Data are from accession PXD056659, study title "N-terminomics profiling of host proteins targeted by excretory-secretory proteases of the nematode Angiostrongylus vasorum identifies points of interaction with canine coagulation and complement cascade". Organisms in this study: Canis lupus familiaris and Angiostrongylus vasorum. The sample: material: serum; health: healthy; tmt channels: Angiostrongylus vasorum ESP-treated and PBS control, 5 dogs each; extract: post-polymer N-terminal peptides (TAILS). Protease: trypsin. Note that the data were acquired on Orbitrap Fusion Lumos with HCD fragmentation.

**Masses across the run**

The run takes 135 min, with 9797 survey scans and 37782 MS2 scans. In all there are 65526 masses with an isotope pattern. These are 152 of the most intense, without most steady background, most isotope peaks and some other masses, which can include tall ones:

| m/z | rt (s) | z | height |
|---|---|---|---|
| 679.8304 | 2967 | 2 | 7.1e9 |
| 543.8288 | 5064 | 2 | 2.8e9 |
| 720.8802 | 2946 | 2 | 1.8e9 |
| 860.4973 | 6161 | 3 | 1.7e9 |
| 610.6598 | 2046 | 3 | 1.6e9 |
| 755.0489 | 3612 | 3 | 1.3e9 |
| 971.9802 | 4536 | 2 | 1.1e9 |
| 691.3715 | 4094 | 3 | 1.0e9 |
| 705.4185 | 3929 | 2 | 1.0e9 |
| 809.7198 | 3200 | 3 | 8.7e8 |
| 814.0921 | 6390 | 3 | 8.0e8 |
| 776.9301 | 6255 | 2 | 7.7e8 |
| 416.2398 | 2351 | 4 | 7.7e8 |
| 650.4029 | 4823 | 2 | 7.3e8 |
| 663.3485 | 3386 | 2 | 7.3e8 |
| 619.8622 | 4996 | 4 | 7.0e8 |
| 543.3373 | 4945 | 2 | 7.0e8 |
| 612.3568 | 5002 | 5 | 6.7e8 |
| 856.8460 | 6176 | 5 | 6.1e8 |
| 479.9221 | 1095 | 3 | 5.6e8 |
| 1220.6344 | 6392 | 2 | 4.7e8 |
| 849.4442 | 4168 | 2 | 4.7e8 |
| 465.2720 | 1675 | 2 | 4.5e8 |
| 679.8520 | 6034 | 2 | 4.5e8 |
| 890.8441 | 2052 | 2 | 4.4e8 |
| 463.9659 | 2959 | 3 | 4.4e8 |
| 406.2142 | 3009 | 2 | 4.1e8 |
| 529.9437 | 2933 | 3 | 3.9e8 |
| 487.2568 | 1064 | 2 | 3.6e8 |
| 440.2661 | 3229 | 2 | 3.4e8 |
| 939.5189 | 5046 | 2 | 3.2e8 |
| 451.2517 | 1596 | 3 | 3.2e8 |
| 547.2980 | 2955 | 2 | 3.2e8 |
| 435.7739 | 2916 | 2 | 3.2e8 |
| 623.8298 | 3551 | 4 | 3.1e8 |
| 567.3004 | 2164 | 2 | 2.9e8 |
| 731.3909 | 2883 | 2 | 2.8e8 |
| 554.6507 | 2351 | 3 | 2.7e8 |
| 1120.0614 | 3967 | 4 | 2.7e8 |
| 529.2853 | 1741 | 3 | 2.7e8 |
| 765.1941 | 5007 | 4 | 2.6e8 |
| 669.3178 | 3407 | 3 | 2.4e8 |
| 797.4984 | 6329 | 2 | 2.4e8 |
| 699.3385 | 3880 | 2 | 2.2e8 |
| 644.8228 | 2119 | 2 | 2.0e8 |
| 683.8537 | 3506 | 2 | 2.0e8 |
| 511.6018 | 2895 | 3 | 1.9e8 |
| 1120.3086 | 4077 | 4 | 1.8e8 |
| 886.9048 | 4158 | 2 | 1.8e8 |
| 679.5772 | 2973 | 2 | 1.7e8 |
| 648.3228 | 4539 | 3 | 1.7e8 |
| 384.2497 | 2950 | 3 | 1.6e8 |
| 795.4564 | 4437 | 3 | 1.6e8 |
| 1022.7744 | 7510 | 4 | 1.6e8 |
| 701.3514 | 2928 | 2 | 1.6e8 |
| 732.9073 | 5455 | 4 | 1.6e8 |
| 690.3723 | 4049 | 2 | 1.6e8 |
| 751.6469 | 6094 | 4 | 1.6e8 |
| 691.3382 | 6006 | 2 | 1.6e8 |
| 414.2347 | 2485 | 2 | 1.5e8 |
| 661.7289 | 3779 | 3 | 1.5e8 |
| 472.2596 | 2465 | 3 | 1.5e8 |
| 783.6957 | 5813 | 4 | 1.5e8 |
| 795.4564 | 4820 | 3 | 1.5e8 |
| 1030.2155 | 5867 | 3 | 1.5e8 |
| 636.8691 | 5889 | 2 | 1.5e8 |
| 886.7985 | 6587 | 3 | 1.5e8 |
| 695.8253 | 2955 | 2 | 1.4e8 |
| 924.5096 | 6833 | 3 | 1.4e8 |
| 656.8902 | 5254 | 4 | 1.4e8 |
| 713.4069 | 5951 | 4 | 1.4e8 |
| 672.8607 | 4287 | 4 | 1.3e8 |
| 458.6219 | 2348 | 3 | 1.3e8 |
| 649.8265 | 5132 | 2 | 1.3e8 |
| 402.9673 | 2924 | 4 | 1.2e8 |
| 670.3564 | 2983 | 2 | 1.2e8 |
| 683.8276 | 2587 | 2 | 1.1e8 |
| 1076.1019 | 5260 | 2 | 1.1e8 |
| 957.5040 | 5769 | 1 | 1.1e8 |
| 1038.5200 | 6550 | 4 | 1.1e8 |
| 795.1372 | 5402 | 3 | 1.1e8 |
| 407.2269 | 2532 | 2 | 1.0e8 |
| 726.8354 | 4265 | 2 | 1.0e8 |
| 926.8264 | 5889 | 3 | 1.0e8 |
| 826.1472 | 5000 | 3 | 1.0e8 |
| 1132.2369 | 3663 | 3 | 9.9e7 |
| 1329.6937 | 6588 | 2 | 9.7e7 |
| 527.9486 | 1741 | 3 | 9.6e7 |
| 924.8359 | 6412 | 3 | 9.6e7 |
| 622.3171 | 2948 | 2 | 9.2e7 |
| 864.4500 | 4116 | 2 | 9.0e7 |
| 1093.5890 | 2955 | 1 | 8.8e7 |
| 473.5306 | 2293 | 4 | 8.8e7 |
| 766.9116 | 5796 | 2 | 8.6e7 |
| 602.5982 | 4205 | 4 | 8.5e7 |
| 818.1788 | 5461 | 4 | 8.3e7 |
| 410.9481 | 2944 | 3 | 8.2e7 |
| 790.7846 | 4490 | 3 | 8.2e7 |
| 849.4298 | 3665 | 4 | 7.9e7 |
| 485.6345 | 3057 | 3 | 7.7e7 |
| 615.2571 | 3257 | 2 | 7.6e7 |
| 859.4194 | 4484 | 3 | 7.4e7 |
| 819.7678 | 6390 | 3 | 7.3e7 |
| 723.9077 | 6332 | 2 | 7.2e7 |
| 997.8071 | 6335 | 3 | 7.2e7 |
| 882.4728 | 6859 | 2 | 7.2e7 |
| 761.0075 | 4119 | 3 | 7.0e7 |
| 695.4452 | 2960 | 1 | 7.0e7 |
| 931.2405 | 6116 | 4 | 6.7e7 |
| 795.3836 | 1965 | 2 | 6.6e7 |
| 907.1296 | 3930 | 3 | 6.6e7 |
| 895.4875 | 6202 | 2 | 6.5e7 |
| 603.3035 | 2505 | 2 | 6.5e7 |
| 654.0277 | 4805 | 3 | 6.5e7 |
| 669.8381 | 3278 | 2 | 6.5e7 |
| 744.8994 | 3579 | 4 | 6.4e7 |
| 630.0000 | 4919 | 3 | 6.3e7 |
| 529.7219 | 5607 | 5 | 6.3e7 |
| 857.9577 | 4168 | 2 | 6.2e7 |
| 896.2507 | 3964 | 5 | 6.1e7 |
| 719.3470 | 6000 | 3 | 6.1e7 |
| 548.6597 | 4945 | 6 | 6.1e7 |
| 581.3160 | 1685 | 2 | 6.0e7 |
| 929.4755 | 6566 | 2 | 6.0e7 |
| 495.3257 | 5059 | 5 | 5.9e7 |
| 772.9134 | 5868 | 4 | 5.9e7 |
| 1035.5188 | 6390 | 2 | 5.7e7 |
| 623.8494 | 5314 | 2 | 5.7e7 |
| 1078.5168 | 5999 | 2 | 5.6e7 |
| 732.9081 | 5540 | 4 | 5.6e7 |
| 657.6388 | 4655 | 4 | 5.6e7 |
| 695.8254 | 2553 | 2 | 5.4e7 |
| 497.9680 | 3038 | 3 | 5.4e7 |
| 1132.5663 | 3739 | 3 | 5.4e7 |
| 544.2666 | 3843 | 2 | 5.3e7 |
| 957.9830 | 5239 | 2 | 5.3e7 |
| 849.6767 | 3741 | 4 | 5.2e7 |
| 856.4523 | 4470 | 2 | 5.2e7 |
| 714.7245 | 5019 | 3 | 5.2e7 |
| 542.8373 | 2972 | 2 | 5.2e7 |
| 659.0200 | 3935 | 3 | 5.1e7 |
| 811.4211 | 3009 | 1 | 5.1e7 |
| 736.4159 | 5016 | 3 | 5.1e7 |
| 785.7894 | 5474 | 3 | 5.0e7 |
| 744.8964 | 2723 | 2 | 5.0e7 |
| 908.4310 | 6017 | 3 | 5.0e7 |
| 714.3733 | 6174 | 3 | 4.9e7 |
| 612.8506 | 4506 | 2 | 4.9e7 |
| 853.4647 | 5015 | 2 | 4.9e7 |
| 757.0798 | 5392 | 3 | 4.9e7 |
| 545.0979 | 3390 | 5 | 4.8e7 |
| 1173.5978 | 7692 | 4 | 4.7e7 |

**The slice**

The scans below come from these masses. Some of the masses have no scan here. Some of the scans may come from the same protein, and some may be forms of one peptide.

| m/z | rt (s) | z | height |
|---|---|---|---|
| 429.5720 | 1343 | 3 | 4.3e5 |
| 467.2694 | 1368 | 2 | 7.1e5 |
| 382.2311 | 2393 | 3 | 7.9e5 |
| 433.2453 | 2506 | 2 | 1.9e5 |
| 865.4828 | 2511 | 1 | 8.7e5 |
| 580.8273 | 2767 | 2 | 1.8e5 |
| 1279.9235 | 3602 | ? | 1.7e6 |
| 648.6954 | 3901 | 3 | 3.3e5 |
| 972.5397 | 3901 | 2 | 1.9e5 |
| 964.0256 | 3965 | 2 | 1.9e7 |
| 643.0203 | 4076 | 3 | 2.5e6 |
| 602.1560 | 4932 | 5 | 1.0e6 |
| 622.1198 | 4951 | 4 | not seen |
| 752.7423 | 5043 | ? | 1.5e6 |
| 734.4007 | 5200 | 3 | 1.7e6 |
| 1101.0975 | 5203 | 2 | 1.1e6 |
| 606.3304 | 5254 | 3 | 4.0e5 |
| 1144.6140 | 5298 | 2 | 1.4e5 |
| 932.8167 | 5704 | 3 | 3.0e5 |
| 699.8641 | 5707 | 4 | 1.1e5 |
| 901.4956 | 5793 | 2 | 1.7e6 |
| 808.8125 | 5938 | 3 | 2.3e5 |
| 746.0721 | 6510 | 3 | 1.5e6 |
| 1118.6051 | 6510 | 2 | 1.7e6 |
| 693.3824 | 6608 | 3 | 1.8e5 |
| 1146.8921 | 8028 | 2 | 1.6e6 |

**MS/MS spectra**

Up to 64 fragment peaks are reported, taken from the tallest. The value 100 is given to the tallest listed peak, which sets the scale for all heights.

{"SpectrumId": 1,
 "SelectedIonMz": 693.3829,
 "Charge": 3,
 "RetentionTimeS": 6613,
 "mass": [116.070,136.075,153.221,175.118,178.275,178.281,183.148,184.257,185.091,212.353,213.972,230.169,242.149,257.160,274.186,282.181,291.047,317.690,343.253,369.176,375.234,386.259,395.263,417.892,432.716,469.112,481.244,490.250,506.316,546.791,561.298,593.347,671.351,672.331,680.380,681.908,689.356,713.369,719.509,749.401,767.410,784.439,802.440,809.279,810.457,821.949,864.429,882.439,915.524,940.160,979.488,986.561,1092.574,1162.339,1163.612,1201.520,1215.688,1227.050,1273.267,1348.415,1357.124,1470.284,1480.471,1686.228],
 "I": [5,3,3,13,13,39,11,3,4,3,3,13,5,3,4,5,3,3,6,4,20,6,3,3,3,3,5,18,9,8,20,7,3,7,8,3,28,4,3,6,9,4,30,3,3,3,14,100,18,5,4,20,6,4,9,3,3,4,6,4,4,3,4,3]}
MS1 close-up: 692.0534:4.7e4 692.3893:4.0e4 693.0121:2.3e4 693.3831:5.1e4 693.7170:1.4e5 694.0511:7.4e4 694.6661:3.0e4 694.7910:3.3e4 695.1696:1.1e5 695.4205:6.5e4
Peak assignments: 175.118: y1 | 274.186: y2 | 375.234: y3 | 561.298: y5 | 689.356: y6 | 802.440: y7 | 915.524: y8 | 986.561: y9 | 343.253: b1 | 506.316: b2 | 593.347: b3 | 680.380: b4 | 767.410: b5 | 882.439: b6 | 979.488: b7 | 1092.574: b8 | 1163.612: b9 | 257.160: y2-NH3 | 671.351: y6-H2O | 672.331: y6-NH3 | 749.401: b5-H2O | 864.429: b6-H2O | 242.149: internal LQ | 282.181: internal PLA | 395.263: internal PLAL | 136.075: immonium Y | 230.169: tag ion
Proposed sequence: [TMT6plex]-LYSSSDPLALLQADTVR
ID confidence: 0.99
From: Sulfhydryl oxidase (QSOX1, A0A8C0PUZ8, Canis lupus)

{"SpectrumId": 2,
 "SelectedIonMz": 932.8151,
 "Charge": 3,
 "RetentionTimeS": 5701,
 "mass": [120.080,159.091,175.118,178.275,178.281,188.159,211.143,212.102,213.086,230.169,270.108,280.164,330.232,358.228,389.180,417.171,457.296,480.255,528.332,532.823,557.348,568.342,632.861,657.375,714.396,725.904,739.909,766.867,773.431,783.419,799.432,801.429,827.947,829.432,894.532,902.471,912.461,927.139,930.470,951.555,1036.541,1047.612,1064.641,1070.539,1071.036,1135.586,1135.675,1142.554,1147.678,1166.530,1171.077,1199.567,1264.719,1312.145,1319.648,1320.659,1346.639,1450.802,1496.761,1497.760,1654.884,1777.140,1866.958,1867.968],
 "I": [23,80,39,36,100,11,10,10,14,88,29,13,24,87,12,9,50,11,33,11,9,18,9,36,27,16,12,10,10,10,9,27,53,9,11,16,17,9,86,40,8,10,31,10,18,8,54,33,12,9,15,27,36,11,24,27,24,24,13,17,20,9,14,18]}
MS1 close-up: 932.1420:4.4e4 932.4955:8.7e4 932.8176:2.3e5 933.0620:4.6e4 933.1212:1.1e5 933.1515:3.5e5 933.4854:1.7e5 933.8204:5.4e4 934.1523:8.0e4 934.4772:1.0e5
Peak assignments: 175.118: y1 | 480.255: y4 | 894.532: y6 | 951.555: y7 | 1064.641: y8 | 532.823: y8(2+) | 1135.675: y9 | 568.342: y9(2+) | 1264.719: y10 | 632.861: y10(2+) | 1450.802: y11 | 725.904: y11(2+) | 799.432: y12(2+) | 1654.884: y13 | 827.947: y13(2+) | 1866.958: y15 | 1070.539: y18(2+) | 358.228: b1 | 457.296: b2 | 528.332: b3 | 657.375: b4 | 714.396: b5 | 801.429: b6 | 930.470: b7 | 1142.554: b9 | 1199.567: b10 | 1346.639: b11 | 1047.612: y8-NH3 | 783.419: b6-H2O | 912.461: b7-H2O | 330.232: a1 | 773.431: a6 | 902.471: a7 | 927.139: precursor-NH3(3+) | 213.086: internal PD | 270.108: internal PDG | 120.080: immonium F | 159.091: immonium W | 230.169: tag ion | 1071.036: y18(2+) 13C | 1867.968: y15 13C
Proposed sequence: [TMT6plex]-QVAEGSEPDGFWEALGGK[TMT6plex]AAYR
ID confidence: 0.99
From: Gelsolin (GSN, A0A8I3P0N3, Canis lupus)

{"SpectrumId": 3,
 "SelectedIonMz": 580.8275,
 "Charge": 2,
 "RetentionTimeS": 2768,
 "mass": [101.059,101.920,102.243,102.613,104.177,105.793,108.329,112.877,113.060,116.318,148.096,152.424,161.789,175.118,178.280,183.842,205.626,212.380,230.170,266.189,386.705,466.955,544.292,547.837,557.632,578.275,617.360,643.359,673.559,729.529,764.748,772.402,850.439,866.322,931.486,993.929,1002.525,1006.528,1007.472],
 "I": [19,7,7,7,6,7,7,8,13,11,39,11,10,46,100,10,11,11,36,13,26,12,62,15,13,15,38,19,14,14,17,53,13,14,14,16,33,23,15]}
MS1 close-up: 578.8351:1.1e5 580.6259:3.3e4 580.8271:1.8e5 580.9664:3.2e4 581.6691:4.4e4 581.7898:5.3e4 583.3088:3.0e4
Peak assignments: 175.118: y1 | 617.360: y5 | 544.292: b4 | 643.359: b5 | 772.402: b6 | 230.170: tag ion
Proposed sequence: [TMT6plex]-AGADVETLR
ID confidence: 0.98
From: Sulfhydryl oxidase (QSOX1, A0A8C0PUZ8, Canis lupus)

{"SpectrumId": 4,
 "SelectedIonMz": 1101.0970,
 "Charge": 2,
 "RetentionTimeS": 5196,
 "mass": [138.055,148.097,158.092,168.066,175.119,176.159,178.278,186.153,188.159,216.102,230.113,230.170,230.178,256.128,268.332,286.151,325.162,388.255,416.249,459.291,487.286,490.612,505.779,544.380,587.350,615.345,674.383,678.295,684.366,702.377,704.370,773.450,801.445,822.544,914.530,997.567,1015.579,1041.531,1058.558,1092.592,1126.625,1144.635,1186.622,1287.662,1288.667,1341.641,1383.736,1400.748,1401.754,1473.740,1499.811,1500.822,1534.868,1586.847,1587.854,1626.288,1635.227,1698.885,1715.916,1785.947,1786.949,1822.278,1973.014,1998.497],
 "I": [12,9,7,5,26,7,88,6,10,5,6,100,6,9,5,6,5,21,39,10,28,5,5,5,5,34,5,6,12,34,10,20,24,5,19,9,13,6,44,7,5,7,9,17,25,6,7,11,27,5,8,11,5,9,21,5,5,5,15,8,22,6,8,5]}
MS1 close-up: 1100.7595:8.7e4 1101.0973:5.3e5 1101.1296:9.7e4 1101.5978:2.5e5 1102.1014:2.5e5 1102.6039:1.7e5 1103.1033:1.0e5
Peak assignments: 175.119: y1 | 704.370: y7 | 1058.558: y11 | 1186.622: y12 | 1287.662: y13 | 1400.748: y14 | 1499.811: y15 | 1586.847: y16 | 1785.947: y18 | 416.249: b1 | 487.286: b2 | 615.345: b3 | 702.377: b4 | 801.445: b5 | 914.530: b6 | 1015.579: b7 | 158.092: y1-NH3 | 286.151: y2-NH3 | 1041.531: y11-NH3 | 684.366: b4-H2O | 997.567: b7-H2O | 388.255: a1 | 459.291: a2 | 587.350: a3 | 674.383: a4 | 773.450: a5 | 1092.592: precursor-NH3(2+) | 230.113: internal TQ | 256.128: internal PAS | 230.170: tag ion | 1288.667: y13 13C | 1500.822: y15 13C
Proposed sequence: [TMT6plex]-WAQSVLTQPASVSGSLGQR
ID confidence: 0.99
From: Ig-like domain-containing protein (A0A8I3PZJ6, Canis lupus)

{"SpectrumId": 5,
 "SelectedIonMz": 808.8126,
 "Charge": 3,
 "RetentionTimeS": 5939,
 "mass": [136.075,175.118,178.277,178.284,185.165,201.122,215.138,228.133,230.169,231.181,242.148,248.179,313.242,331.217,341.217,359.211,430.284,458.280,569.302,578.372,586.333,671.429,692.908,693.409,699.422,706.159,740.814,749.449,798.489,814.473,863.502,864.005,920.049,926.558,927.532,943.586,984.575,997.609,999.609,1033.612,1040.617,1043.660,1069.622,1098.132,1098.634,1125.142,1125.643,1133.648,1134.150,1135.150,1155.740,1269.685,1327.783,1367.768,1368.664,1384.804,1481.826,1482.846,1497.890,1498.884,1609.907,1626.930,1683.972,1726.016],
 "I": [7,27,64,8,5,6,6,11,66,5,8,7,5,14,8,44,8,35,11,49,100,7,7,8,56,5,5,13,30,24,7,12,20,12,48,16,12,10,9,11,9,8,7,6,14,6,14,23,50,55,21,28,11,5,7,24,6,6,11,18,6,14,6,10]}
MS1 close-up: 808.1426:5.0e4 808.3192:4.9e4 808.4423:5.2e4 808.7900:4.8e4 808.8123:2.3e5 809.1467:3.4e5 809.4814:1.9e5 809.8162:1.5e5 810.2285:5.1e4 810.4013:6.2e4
Peak assignments: 175.118: y1 | 943.586: y7 | 1155.740: y9 | 578.372: y9(2+) | 1327.783: y11 | 1384.804: y12 | 692.908: y12(2+) | 1497.890: y13 | 749.449: y13(2+) | 1626.930: y14 | 863.502: y15(2+) | 1033.612: y18(2+) | 359.211: b1 | 458.280: b2 | 586.333: b3 | 699.422: b4 | 798.489: b5 | 927.532: b6 | 1040.617: b7 | 1269.685: b10 | 1481.826: b12 | 920.049: b13(2+) | 926.558: y7-NH3 | 1367.768: y12-NH3 | 1609.907: y14-NH3 | 331.217: a1 | 430.284: a2 | 671.429: a4 | 201.122: internal SL | 228.133: internal VQ | 242.148: internal QL | 341.217: internal VQL | 230.169: tag ion | 693.409: y12(2+) 13C | 864.005: y15(2+) 13C | 1498.884: y13 13C
Proposed sequence: [TMT6plex]-EVQLVELGGDLVK[TMT6plex]PGGSLR
ID confidence: 0.75
Alternative assignments: something unlisted (0.25)

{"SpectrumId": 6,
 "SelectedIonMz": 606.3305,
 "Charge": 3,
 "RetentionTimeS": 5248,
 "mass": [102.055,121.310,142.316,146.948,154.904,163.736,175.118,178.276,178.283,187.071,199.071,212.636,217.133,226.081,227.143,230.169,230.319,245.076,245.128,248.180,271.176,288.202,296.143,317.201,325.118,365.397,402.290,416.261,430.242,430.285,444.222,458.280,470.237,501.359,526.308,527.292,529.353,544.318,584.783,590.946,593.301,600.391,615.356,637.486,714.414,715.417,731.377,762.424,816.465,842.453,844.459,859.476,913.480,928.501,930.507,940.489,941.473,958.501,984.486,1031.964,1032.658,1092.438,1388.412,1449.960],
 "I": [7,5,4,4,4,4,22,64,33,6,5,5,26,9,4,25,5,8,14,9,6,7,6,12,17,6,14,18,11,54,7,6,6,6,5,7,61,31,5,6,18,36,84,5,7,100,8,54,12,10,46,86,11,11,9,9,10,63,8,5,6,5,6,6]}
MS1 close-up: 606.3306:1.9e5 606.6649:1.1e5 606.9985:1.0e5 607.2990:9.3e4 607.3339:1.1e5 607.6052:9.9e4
Peak assignments: 175.118: y1 | 288.202: y2 | 416.261: y4 | 544.318: y5 | 615.356: y6 | 762.424: y7 | 859.476: y8 | 430.242: y8(2+) | 317.201: b1 | 430.285: b2 | 529.353: b3 | 600.391: b4 | 715.417: b5 | 844.459: b6 | 958.501: b7 | 271.176: y2-NH3 | 527.292: y5-NH3 | 842.453: y8-NH3 | 940.489: b7-H2O | 941.473: b7-NH3 | 402.290: a2 | 501.359: a3 | 816.465: a6 | 930.507: a7 | 187.071: internal AD | 217.133: internal PF-CO | 245.076: internal DE | 245.128: internal PF | 444.222: internal PFAQ | 102.055: immonium E | 230.169: tag ion
Proposed sequence: [TMT6plex]-SLVADENPFAQGALR
ID confidence: 0.99
From: Gelsolin (GSN, A0A8I3P0N3, Canis lupus)

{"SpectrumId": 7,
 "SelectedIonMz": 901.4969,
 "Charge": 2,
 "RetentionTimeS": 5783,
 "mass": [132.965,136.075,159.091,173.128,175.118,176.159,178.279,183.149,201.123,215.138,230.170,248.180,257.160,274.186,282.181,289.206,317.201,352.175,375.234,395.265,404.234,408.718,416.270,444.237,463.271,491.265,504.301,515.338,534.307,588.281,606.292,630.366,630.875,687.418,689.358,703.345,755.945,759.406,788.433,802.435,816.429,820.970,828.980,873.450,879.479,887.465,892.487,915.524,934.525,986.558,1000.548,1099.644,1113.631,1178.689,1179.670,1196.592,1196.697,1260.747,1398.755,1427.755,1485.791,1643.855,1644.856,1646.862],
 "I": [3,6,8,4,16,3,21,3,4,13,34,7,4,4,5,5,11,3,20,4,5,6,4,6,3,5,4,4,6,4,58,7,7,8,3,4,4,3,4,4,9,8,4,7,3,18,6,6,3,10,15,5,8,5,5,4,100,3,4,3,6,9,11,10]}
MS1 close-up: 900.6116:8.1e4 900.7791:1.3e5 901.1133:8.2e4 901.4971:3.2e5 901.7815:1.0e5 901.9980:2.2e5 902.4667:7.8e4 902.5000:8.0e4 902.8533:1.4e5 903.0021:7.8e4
Against scan 1, the neutral mass is about 276.15 Da lighter. Shared peaks include scan 1's y1, y2, y3, y6, y7, y8 and y9. Moved by the same mass: scan 1's b3 to 317.201 (b1 here), b4 to 404.234 (b2 here), b5 to 491.265 (b3 here), b6 to 606.292 (b4 here), b7 to 703.345 (b5 here).
Peak assignments: 175.118: y1 | 274.186: y2 | 375.234: y3 | 689.358: y6 | 802.435: y7 | 915.524: y8 | 986.558: y9 | 1099.644: y10 | 1196.697: y11 | 1398.755: y13 | 1485.791: y14 | 317.201: b1 | 404.234: b2 | 491.265: b3 | 606.292: b4 | 703.345: b5 | 816.429: b6 | 887.465: b7 | 1000.548: b8 | 1113.631: b9 | 1427.755: b12 | 257.160: y2-NH3 | 1178.689: y11-H2O | 1179.670: y11-NH3 | 588.281: b4-H2O | 289.206: a1 | 463.271: a3 | 788.433: a6 | 892.487: precursor-H2O(2+) | 173.128: internal TV-CO | 201.123: internal TV | 282.181: internal PLA | 395.265: internal PLAL | 230.170: tag ion
Proposed sequence: [TMT6plex]-SSSDPLALLQADTVR
ID confidence: 0.99
From: Sulfhydryl oxidase (QSOX1, A0A8C0PUZ8, Canis lupus)

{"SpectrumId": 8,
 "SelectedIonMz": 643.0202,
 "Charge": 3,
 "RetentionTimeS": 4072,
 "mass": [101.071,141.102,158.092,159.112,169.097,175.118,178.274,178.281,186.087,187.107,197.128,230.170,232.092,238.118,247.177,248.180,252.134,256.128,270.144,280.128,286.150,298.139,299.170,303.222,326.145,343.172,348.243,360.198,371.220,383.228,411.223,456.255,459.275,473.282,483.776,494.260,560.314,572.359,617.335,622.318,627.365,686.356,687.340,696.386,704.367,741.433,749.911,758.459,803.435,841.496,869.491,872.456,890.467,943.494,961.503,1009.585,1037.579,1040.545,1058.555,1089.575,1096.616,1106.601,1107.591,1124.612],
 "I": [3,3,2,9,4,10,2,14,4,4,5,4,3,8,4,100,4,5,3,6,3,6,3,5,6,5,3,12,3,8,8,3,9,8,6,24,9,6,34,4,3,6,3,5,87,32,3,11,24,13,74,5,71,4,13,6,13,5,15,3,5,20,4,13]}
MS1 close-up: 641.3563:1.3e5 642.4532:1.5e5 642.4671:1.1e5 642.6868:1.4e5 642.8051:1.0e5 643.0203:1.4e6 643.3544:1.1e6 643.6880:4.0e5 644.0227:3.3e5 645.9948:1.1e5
Peak assignments: 175.118: y1 | 360.198: y3 | 473.282: y4 | 560.314: y5 | 617.335: y6 | 704.367: y7 | 803.435: y8 | 890.467: y9 | 961.503: y10 | 1058.555: y11 | 741.433: b5 | 869.491: b6 | 1037.579: b8 | 1124.612: b9 | 158.092: y1-NH3 | 286.150: y2-NH3 | 343.172: y3-NH3 | 456.255: y4-NH3 | 686.356: y7-H2O | 687.340: y7-NH3 | 872.456: y9-H2O | 943.494: y10-H2O | 1040.545: y11-H2O | 1106.601: b9-H2O | 1107.591: b9-NH3 | 841.496: a6 | 1009.585: a8 | 1096.616: a9 | 141.102: internal PA-CO | 159.112: internal SV-CO | 169.097: internal PA | 186.087: internal GQ | 187.107: internal SV | 232.092: internal SGS | 238.118: internal PAS-H2O | 256.128: internal PAS | 299.170: internal LGQ | 101.071: immonium Q | 230.170: tag ion
Proposed sequence: [TMT6plex]-Q[Ammonia-loss]SVLTQPASVSGSLGQR
ID confidence: 0.40
Alternative assignments: [TMT6plex]-QSVLTQ[Ammonia-loss]PASVSGSLGQR (0.30); something unlisted (0.30)
Same sequence; the site is what is uncertain.
From: Ig-like domain-containing protein (A0A8I3PZJ6, Canis lupus), if the peptide is right

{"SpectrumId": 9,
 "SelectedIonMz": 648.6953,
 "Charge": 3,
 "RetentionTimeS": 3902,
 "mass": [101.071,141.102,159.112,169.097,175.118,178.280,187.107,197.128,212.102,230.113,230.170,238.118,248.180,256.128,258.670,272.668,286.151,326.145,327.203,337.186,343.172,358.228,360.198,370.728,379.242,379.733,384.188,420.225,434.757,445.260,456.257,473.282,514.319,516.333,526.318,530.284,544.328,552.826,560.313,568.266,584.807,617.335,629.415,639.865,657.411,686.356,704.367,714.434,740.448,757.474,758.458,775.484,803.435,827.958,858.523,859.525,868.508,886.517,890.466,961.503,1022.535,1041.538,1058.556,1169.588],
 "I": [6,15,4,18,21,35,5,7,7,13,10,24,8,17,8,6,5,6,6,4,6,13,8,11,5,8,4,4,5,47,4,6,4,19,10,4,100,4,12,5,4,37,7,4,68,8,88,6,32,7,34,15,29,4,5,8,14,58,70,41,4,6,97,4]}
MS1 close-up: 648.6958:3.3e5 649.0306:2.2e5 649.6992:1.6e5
Against scan 4, the neutral mass is about 257.12 Da lighter. Shared peaks include scan 4's y1, y7 and y11. Moved by the same mass: that scan's b3 to 358.228 (b1 here), b4 to 445.260 (b2 here), b5 to 544.328 (b3 here), b6 to 657.411 (b4 here), b7 to 758.458 (b5 here).
Peak assignments: 175.118: y1 | 360.198: y3 | 473.282: y4 | 560.313: y5 | 617.335: y6 | 704.367: y7 | 803.435: y8 | 890.466: y9 | 961.503: y10 | 1058.556: y11 | 358.228: b1 | 445.260: b2 | 544.328: b3 | 657.411: b4 | 758.458: b5 | 886.517: b6 | 286.151: y2-NH3 | 343.172: y3-NH3 | 456.257: y4-NH3 | 686.356: y7-H2O | 1041.538: y11-NH3 | 1169.588: y12-NH3 | 584.807: y12-H2O(2+) | 526.318: b3-H2O | 740.448: b5-H2O | 868.508: b6-H2O | 516.333: a3 | 629.415: a4 | 858.523: a6 | 141.102: internal PA-CO | 159.112: internal SV-CO | 169.097: internal PA | 187.107: internal SV | 212.102: internal TQ-H2O | 230.113: internal TQ | 238.118: internal PAS-H2O | 256.128: internal PAS | 384.188: internal QPAS | 101.071: immonium Q | 230.170: tag ion
Proposed sequence: [TMT6plex]-QSVLTQPASVSGSLGQR
ID confidence: 0.99
From: Ig-like domain-containing protein (A0A8I3PZJ6, Canis lupus)

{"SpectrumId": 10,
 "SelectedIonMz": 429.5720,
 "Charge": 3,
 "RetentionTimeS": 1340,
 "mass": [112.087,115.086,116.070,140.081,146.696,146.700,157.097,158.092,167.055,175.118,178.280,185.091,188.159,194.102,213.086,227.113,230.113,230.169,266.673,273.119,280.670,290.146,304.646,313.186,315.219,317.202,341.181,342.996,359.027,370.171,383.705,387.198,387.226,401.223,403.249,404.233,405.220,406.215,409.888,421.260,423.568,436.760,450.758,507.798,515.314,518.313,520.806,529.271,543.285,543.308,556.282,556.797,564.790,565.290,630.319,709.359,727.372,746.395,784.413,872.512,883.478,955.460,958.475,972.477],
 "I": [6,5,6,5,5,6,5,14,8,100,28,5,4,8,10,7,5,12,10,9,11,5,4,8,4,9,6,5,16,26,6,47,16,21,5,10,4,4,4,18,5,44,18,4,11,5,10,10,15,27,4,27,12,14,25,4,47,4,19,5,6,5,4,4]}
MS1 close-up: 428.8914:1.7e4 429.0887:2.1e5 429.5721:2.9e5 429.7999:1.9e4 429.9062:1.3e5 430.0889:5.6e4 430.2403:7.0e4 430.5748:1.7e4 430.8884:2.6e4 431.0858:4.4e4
Peak assignments: 175.118: y1 | 290.146: y2 | 387.198: y3 | 194.102: y3(2+) | 543.285: y5 | 630.319: y6 | 727.372: y7 | 883.478: y8 | 317.202: b1 | 404.233: b2 | 280.670: b3(2+) | 401.223: b6(2+) | 450.758: b7(2+) | 556.797: b9(2+) | 158.092: y1-NH3 | 273.119: y2-NH3 | 370.171: y3-NH3 | 709.359: y7-H2O | 543.308: b3-NH3 | 784.413: b6-NH3 | 423.568: precursor-H2O(3+) | 157.097: internal GV | 185.091: internal PS | 213.086: internal PD | 341.181: internal PSGV | 112.087: immonium R-NH3 | 230.169: tag ion
Proposed sequence: [TMT6plex]-SSRPSGVPDR
ID confidence: 0.99
From: Ig-like domain-containing protein (A0A8I3PZJ6, Canis lupus)

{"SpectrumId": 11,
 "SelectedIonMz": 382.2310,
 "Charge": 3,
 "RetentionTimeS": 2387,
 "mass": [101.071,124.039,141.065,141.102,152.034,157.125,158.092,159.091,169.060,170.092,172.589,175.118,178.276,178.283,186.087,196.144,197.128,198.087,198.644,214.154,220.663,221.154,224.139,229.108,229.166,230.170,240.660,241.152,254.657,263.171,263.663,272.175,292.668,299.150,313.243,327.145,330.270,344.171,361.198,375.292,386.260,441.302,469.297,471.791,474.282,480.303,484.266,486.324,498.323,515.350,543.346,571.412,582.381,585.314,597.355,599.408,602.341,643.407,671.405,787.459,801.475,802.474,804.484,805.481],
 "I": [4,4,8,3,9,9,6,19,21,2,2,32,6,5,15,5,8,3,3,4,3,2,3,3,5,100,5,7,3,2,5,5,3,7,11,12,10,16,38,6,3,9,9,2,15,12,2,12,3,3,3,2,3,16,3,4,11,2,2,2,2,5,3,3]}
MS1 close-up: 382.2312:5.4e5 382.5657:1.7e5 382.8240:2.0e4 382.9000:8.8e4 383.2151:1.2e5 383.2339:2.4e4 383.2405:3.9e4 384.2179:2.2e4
Peak assignments: 175.118: y1 | 361.198: y2 | 474.282: y3 | 602.341: y4 | 480.303: y5(2+) | 186.087: b2 | 543.346: b3 | 272.175: b3(2+) | 671.405: b4 | 344.171: y2-NH3 | 172.589: y2-NH3(2+) | 585.314: y4-NH3 | 471.791: y5-NH3(2+) | 169.060: b2-NH3 | 263.171: b3-H2O(2+) | 263.663: b3-NH3(2+) | 158.092: a2 | 515.350: a3 | 643.407: a4 | 486.324: internal QK[TMT6plex] | 599.408: internal K[TMT6plex]QI | 101.071: immonium Q | 159.091: immonium W | 230.170: tag ion
Proposed sequence: GQK[TMT6plex]QIWR
ID confidence: 0.98
From: Gelsolin (GSN, A0A8I3P0N3, Canis lupus)

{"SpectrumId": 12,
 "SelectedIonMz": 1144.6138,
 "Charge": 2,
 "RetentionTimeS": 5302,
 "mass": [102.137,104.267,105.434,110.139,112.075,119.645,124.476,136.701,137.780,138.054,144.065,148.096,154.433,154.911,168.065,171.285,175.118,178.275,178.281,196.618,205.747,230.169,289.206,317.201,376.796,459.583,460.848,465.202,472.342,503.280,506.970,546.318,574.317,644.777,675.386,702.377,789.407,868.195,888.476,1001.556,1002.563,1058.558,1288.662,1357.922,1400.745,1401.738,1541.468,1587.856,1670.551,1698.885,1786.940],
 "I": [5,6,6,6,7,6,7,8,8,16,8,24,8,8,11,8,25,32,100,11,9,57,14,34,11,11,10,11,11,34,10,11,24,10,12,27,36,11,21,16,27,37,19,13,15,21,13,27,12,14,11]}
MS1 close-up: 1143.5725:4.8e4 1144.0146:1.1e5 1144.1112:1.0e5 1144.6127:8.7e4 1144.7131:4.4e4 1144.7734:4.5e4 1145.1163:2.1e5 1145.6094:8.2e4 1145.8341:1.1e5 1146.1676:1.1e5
Against scan 4, this peptide measures about 87.03 Da heavier. Shared peaks include that scan's y1, y11 and y14. Shifted by that mass: scan 4's b1 to 503.280 (b2 here), b2 to 574.317 (b3 here), b3 to 702.377 (b4 here), b4 to 789.407 (b5 here), b5 to 888.476 (b6 here).
Peak assignments: 175.118: y1 | 1058.558: y11 | 1400.745: y14 | 317.201: b1 | 503.280: b2 | 574.317: b3 | 702.377: b4 | 789.407: b5 | 888.476: b6 | 1001.556: b7 | 289.206: a1 | 546.318: a3 | 230.169: tag ion | 1401.738: y14 13C
Proposed sequence: [TMT6plex]-SWAQSVLTQPASVSGSLGQR
ID confidence: 0.90
From: Ig-like domain-containing protein (A0A8I3PZJ6, Canis lupus)

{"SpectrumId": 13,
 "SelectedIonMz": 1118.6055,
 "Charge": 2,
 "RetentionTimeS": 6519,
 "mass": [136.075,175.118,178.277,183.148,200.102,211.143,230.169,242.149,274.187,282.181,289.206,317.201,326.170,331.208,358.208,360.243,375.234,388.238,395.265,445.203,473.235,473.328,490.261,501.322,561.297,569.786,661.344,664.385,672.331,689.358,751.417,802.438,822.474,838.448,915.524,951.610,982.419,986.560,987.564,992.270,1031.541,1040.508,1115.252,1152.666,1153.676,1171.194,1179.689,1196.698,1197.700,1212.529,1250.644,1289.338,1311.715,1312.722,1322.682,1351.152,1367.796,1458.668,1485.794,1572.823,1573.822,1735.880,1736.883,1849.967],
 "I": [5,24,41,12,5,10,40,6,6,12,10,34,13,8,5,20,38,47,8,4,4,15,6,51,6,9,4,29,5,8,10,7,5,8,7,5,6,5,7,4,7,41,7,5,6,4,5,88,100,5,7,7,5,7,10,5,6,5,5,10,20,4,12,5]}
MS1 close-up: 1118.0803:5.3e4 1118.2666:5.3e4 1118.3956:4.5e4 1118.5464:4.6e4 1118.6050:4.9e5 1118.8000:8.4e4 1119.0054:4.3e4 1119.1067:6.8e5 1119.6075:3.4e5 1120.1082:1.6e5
Against scan 1, this peptide measures about 158.07 Da heavier. Shared peaks include that scan's y1, y2, y3, y5, y6, y7, y8 and y9. Moved by the same mass: scan 1's b1 to 501.322 (b3 here), b2 to 664.385 (b4 here), b3 to 751.417 (b5 here), b4 to 838.448 (b6 here), b6 to 1040.508 (b8 here).
Peak assignments: 175.118: y1 | 274.187: y2 | 375.234: y3 | 490.261: y4 | 561.297: y5 | 689.358: y6 | 802.438: y7 | 915.524: y8 | 986.560: y9 | 1196.698: y11 | 1311.715: y12 | 1485.794: y14 | 1572.823: y15 | 1735.880: y16 | 317.201: b1 | 388.238: b2 | 501.322: b3 | 664.385: b4 | 751.417: b5 | 838.448: b6 | 1040.508: b8 | 1250.644: b10 | 358.208: y3-NH3 | 473.235: y4-NH3 | 672.331: y6-NH3 | 289.206: a1 | 360.243: a2 | 473.328: a3 | 183.148: internal PL-CO | 200.102: internal QA | 211.143: internal PL | 242.149: internal LQ | 282.181: internal PLA | 326.170: internal DPL | 395.265: internal PLAL | 136.075: immonium Y | 230.169: tag ion | 1197.700: y11 13C | 1312.722: y12 13C
Proposed sequence: [TMT6plex]-SALYSSSDPLALLQADTVR
ID confidence: 0.99
From: Sulfhydryl oxidase (QSOX1, A0A8C0PUZ8, Canis lupus)

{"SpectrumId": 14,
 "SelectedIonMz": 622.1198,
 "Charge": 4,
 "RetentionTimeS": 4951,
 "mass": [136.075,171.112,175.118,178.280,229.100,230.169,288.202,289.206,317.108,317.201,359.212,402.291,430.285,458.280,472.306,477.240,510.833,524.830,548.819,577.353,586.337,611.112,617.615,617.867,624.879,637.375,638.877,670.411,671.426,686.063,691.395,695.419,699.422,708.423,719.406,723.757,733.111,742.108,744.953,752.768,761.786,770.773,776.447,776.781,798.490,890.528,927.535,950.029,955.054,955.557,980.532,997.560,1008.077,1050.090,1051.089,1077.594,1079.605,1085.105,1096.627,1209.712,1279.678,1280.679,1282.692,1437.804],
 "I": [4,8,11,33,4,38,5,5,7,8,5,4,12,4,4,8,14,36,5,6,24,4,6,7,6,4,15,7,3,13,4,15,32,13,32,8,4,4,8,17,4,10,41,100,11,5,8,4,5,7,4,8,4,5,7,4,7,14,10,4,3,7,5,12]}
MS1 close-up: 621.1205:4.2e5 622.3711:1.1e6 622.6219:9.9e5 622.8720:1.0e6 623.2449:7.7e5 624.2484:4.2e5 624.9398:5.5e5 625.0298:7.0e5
Peak assignments: 175.118: y1 | 477.240: y5 | 997.560: y7 | 1096.627: y8 | 548.819: y8(2+) | 1209.712: y9 | 1437.804: y11 | 719.406: y11(2+) | 955.054: y14(2+) | 686.063: y15(3+) | 723.757: y16(3+) | 317.201: b1 | 430.285: b2 | 577.353: b3 | 691.395: b5 | 524.830: b6(2+) | 638.877: b8(2+) | 695.419: b9(2+) | 744.953: b10(2+) | 670.411: b12(3+) | 708.423: b14(3+) | 742.108: b15(3+) | 980.532: y7-NH3 | 1079.605: y8-NH3 | 289.206: a1 | 402.291: a2 | 617.615: precursor-H2O(4+) | 617.867: precursor-NH3(4+) | 472.306: internal GGK[TMT6plex] | 136.075: immonium Y | 230.169: tag ion | 955.557: y14(2+) 13C
Proposed sequence: [TMT6plex]-SLFGGK[TMT6plex]PMIVYK[TMT6plex]GGTSR
ID confidence: 0.99
From: Gelsolin (GSN, A0A8I3P0N3, Canis lupus)

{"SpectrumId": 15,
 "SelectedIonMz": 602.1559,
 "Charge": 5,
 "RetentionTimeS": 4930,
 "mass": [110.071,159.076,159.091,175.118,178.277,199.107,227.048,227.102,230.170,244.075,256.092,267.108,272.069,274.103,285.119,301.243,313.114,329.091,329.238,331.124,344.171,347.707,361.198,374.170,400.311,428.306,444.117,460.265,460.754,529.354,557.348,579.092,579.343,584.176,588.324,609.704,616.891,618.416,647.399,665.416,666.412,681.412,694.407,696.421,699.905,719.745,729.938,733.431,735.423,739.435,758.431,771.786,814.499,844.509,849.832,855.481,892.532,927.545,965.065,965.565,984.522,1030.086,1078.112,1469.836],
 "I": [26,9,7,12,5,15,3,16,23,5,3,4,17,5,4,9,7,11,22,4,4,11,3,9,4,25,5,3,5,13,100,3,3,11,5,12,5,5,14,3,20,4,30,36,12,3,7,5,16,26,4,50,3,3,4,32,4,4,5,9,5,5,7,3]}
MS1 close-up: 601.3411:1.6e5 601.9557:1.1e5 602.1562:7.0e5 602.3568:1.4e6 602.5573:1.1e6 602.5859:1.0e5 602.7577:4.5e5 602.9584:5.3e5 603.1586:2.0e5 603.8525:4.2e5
Peak assignments: 175.118: y1 | 361.198: y2 | 460.265: y3 | 588.324: y4 | 758.431: y6 | 855.481: y7 | 984.522: y8 | 699.905: y10(2+) | 1469.836: y11 | 735.423: y11(2+) | 609.704: y12(3+) | 647.399: y13(3+) | 696.421: y14(3+) | 739.435: y15(3+) | 771.786: y16(3+) | 329.238: b1 | 428.306: b2 | 557.348: b3 | 694.407: b4 | 347.707: b4(2+) | 460.754: b6(2+) | 849.832: b17(3+) | 344.171: y2-NH3 | 301.243: a1 | 400.311: a2 | 529.354: a3 | 666.412: a4 | 199.107: internal PE-CO | 227.102: internal PE | 267.108: internal EH | 374.170: internal PEF | 618.416: internal FLK[TMT6plex] | 844.509: internal PEFLK[TMT6plex] | 110.071: immonium H | 159.091: immonium W | 230.170: tag ion
Proposed sequence: [TMT6plex]-VVEHPEFLK[TMT6plex]AGK[TMT6plex]EPGLQVWR
ID confidence: 0.99
From: Gelsolin (GSN, A0A8I3P0N3, Canis lupus)

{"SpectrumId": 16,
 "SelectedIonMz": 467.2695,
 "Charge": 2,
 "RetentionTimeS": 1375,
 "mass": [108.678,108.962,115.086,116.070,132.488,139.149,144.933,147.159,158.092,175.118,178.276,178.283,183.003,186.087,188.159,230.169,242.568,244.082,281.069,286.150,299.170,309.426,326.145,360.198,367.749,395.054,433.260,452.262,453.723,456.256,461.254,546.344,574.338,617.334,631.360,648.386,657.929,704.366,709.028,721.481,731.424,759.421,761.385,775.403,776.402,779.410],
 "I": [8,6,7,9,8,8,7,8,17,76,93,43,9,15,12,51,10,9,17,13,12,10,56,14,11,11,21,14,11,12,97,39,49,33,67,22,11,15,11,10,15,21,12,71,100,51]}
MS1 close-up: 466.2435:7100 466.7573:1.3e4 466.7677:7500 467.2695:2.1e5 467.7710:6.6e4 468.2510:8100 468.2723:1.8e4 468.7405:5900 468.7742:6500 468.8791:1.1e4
Relative to scan 9, this peptide measures about 1010.54 Da lighter. Recurring here: scan 9's y1, y3 and y6.
Peak assignments: 175.118: y1 | 360.198: y3 | 617.334: y6 | 461.254: b3 | 574.338: b4 | 631.360: b5 | 759.421: b6 | 158.092: y1-NH3 | 286.150: y2-NH3 | 456.256: y4-NH3 | 433.260: a3 | 546.344: a4 | 731.424: a6 | 299.170: internal LGQ | 230.169: tag ion
Proposed sequence: [TMT6plex]-SGSLGQR
ID confidence: 0.95
From: Ig-like domain-containing protein (A0A8I3PZJ6, Canis lupus)

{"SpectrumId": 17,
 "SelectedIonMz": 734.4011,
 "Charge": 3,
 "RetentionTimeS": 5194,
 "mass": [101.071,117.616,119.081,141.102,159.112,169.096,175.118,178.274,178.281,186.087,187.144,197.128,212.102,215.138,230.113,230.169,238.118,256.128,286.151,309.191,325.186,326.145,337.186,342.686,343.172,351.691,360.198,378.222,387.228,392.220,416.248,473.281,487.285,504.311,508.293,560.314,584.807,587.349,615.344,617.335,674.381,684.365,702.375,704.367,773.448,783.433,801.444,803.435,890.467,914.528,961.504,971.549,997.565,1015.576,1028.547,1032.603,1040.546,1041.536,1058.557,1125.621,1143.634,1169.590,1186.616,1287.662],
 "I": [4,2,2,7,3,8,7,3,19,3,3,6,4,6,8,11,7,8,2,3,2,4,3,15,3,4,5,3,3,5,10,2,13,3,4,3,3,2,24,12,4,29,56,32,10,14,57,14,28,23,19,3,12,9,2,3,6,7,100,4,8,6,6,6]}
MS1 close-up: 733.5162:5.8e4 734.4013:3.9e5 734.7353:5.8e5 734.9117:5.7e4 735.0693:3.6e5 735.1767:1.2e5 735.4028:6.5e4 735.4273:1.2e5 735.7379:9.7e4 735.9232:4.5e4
Same neutral mass as scan 4, in a different charge state and at about the same time. Shared peaks include scan 4's b5, b6, b7, y1, y7, y11, y12 and y13.
Peak assignments: 175.118: y1 | 360.198: y3 | 473.281: y4 | 560.314: y5 | 617.335: y6 | 704.367: y7 | 803.435: y8 | 890.467: y9 | 961.504: y10 | 1058.557: y11 | 1186.616: y12 | 1287.662: y13 | 416.248: b1 | 487.285: b2 | 615.344: b3 | 702.375: b4 | 801.444: b5 | 914.528: b6 | 1015.576: b7 | 1143.634: b8 | 286.151: y2-NH3 | 343.172: y3-NH3 | 1040.546: y11-H2O | 1041.536: y11-NH3 | 1169.590: y12-NH3 | 584.807: y12-H2O(2+) | 684.365: b4-H2O | 783.433: b5-H2O | 997.565: b7-H2O | 1125.621: b8-H2O | 587.349: a3 | 674.381: a4 | 773.448: a5 | 141.102: internal PA-CO | 169.096: internal PA | 186.087: internal GQ | 187.144: internal LT-CO | 197.128: internal LT-H2O | 212.102: internal TQ-H2O | 215.138: internal LT | 230.113: internal TQ | 238.118: internal PAS-H2O | 256.128: internal PAS | 101.071: immonium Q | 230.169: tag ion
Proposed sequence: [TMT6plex]-WAQSVLTQPASVSGSLGQR
ID confidence: 0.99
From: Ig-like domain-containing protein (A0A8I3PZJ6, Canis lupus)

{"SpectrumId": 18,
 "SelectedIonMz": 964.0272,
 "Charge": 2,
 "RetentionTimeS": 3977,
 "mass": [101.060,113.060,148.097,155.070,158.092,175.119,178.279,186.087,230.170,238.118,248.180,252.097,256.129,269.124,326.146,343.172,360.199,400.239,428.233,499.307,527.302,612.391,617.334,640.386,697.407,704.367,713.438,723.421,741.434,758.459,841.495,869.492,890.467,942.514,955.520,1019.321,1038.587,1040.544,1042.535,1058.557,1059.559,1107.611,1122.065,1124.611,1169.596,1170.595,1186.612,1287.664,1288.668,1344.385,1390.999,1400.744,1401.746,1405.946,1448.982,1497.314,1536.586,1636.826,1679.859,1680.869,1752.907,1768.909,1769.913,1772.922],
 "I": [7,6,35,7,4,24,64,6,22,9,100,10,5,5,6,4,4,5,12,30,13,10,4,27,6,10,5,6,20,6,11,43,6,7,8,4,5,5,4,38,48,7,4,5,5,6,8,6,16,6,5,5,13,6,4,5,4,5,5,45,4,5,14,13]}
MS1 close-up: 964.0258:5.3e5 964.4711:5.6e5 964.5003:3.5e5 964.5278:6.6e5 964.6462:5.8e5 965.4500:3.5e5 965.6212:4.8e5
Relative to scan 9, this peptide measures about 17.02 Da lighter. Shared peaks include that scan's y1, y3, y6, y7, y9 and y11. Moved by the same mass: scan 9's b2 to 428.233, b3 to 527.302, b4 to 640.386, b5 to 741.434, b6 to 869.492.
Peak assignments: 175.119: y1 | 360.199: y3 | 617.334: y6 | 704.367: y7 | 890.467: y9 | 1058.557: y11 | 1186.612: y12 | 1287.664: y13 | 1400.744: y14 | 428.233: b2 | 527.302: b3 | 640.386: b4 | 741.434: b5 | 869.492: b6 | 1124.611: b9 | 158.092: y1-NH3 | 343.172: y3-NH3 | 1040.544: y11-H2O | 1169.596: y12-NH3 | 723.421: b5-H2O | 400.239: a2 | 499.307: a3 | 612.391: a4 | 713.438: a5 | 841.495: a6 | 238.118: internal PAS-H2O | 256.129: internal PAS | 230.170: tag ion | 1059.559: y11 13C | 1170.595: y12-NH3 13C
Proposed sequence: [TMT6plex]-Q[Ammonia-loss]SVLTQPASVSGSLGQR
ID confidence: 0.75
Alternative assignments: something unlisted (0.25)
From: Ig-like domain-containing protein (A0A8I3PZJ6, Canis lupus), if the peptide is right

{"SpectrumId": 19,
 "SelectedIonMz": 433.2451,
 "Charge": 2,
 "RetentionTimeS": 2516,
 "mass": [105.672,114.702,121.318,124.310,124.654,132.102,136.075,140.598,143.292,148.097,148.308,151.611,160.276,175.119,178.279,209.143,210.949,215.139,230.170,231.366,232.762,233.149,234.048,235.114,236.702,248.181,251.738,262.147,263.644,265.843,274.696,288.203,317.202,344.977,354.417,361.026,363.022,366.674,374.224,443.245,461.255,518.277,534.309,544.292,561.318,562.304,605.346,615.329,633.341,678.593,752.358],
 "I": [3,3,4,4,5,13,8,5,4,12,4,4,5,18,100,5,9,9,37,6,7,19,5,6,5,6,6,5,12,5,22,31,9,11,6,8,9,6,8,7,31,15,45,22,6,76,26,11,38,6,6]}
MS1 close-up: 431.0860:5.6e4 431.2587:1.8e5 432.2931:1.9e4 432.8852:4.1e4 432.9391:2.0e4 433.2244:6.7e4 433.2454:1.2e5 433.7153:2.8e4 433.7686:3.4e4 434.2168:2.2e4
Peak assignments: 132.102: y1 | 233.149: y2 | 317.202: b1 | 374.224: b2 | 461.255: b3 | 562.304: b4 | 633.341: b5 | 215.139: y2-H2O | 443.245: b3-H2O | 544.292: b4-H2O | 615.329: b5-H2O | 534.309: a4 | 605.346: a5 | 230.170: tag ion
Proposed sequence: [TMT6plex]-SGSTATL
ID confidence: 0.99
From: Ig-like domain-containing protein (A0A8I3PZJ6, Canis lupus)

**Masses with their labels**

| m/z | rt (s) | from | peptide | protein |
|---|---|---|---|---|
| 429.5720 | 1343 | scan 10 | [TMT6plex]-SSRPSGVPDR | Ig-like domain-containing protein (A0A8I3PZJ6) |
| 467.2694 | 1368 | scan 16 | [TMT6plex]-SGSLGQR | Ig-like domain-containing protein (A0A8I3PZJ6) |
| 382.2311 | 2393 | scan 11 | GQK[TMT6plex]QIWR | GSN |
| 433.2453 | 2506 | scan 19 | [TMT6plex]-SGSTATL | Ig-like domain-containing protein (A0A8I3PZJ6) |
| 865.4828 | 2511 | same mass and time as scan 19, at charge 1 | [TMT6plex]-SGSTATL | Ig-like domain-containing protein (A0A8I3PZJ6) |
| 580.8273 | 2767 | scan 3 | [TMT6plex]-AGADVETLR | QSOX1 |
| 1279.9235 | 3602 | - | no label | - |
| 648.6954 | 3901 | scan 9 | [TMT6plex]-QSVLTQPASVSGSLGQR | Ig-like domain-containing protein (A0A8I3PZJ6) |
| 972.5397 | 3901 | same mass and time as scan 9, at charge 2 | [TMT6plex]-QSVLTQPASVSGSLGQR | Ig-like domain-containing protein (A0A8I3PZJ6) |
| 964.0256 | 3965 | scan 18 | [TMT6plex]-Q[Ammonia-loss]SVLTQPASVSGSLGQR (uncertain) | Ig-like domain-containing protein (A0A8I3PZJ6), if the peptide is right |
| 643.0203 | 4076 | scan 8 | [TMT6plex]-Q[Ammonia-loss]SVLTQPASVSGSLGQR (only a guess) | Ig-like domain-containing protein (A0A8I3PZJ6), if the peptide is right |
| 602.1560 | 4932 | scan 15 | [TMT6plex]-VVEHPEFLK[TMT6plex]AGK[TMT6plex]EPGLQVWR | GSN |
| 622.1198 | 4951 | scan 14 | [TMT6plex]-SLFGGK[TMT6plex]PMIVYK[TMT6plex]GGTSR | GSN |
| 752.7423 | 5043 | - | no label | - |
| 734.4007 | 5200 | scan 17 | [TMT6plex]-WAQSVLTQPASVSGSLGQR | Ig-like domain-containing protein (A0A8I3PZJ6) |
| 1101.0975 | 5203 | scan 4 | [TMT6plex]-WAQSVLTQPASVSGSLGQR | Ig-like domain-containing protein (A0A8I3PZJ6) |
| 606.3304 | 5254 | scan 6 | [TMT6plex]-SLVADENPFAQGALR | GSN |
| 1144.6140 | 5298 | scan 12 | [TMT6plex]-SWAQSVLTQPASVSGSLGQR | Ig-like domain-containing protein (A0A8I3PZJ6) |
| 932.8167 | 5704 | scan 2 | [TMT6plex]-QVAEGSEPDGFWEALGGK[TMT6plex]AAYR | GSN |
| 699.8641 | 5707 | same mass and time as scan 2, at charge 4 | [TMT6plex]-QVAEGSEPDGFWEALGGK[TMT6plex]AAYR | GSN |
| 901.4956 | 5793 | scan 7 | [TMT6plex]-SSSDPLALLQADTVR | QSOX1 |
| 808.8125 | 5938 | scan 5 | [TMT6plex]-EVQLVELGGDLVK[TMT6plex]PGGSLR (uncertain) | - |
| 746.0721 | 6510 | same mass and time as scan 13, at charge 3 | [TMT6plex]-SALYSSSDPLALLQADTVR | QSOX1 |
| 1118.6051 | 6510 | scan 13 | [TMT6plex]-SALYSSSDPLALLQADTVR | QSOX1 |
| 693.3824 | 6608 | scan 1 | [TMT6plex]-LYSSSDPLALLQADTVR | QSOX1 |
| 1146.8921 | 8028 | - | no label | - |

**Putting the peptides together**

- Scans 1, 3, 7 and 13: 4 peptides of Sulfhydryl oxidase (QSOX1, A0A8C0PUZ8, Canis lupus). These scans cover residues 31-49 and 137-145 of its 740 residues.
- Scans 2, 6, 11, 14 and 15: 5 peptides of Gelsolin (GSN, A0A8I3P0N3, Canis lupus). These scans cover residues 142-161, 402-416, 534-540, 626-642 and 720-741 of its 871 residues.
- Scans 4, 9, 10, 12, 16, 17 and 19: 6 peptides of Ig-like domain-containing protein (A0A8I3PZJ6, Canis lupus). These scans cover residues 17-36, 72-81 and 87-93 of its 137 residues. Scans 8 and 18 may belong here too.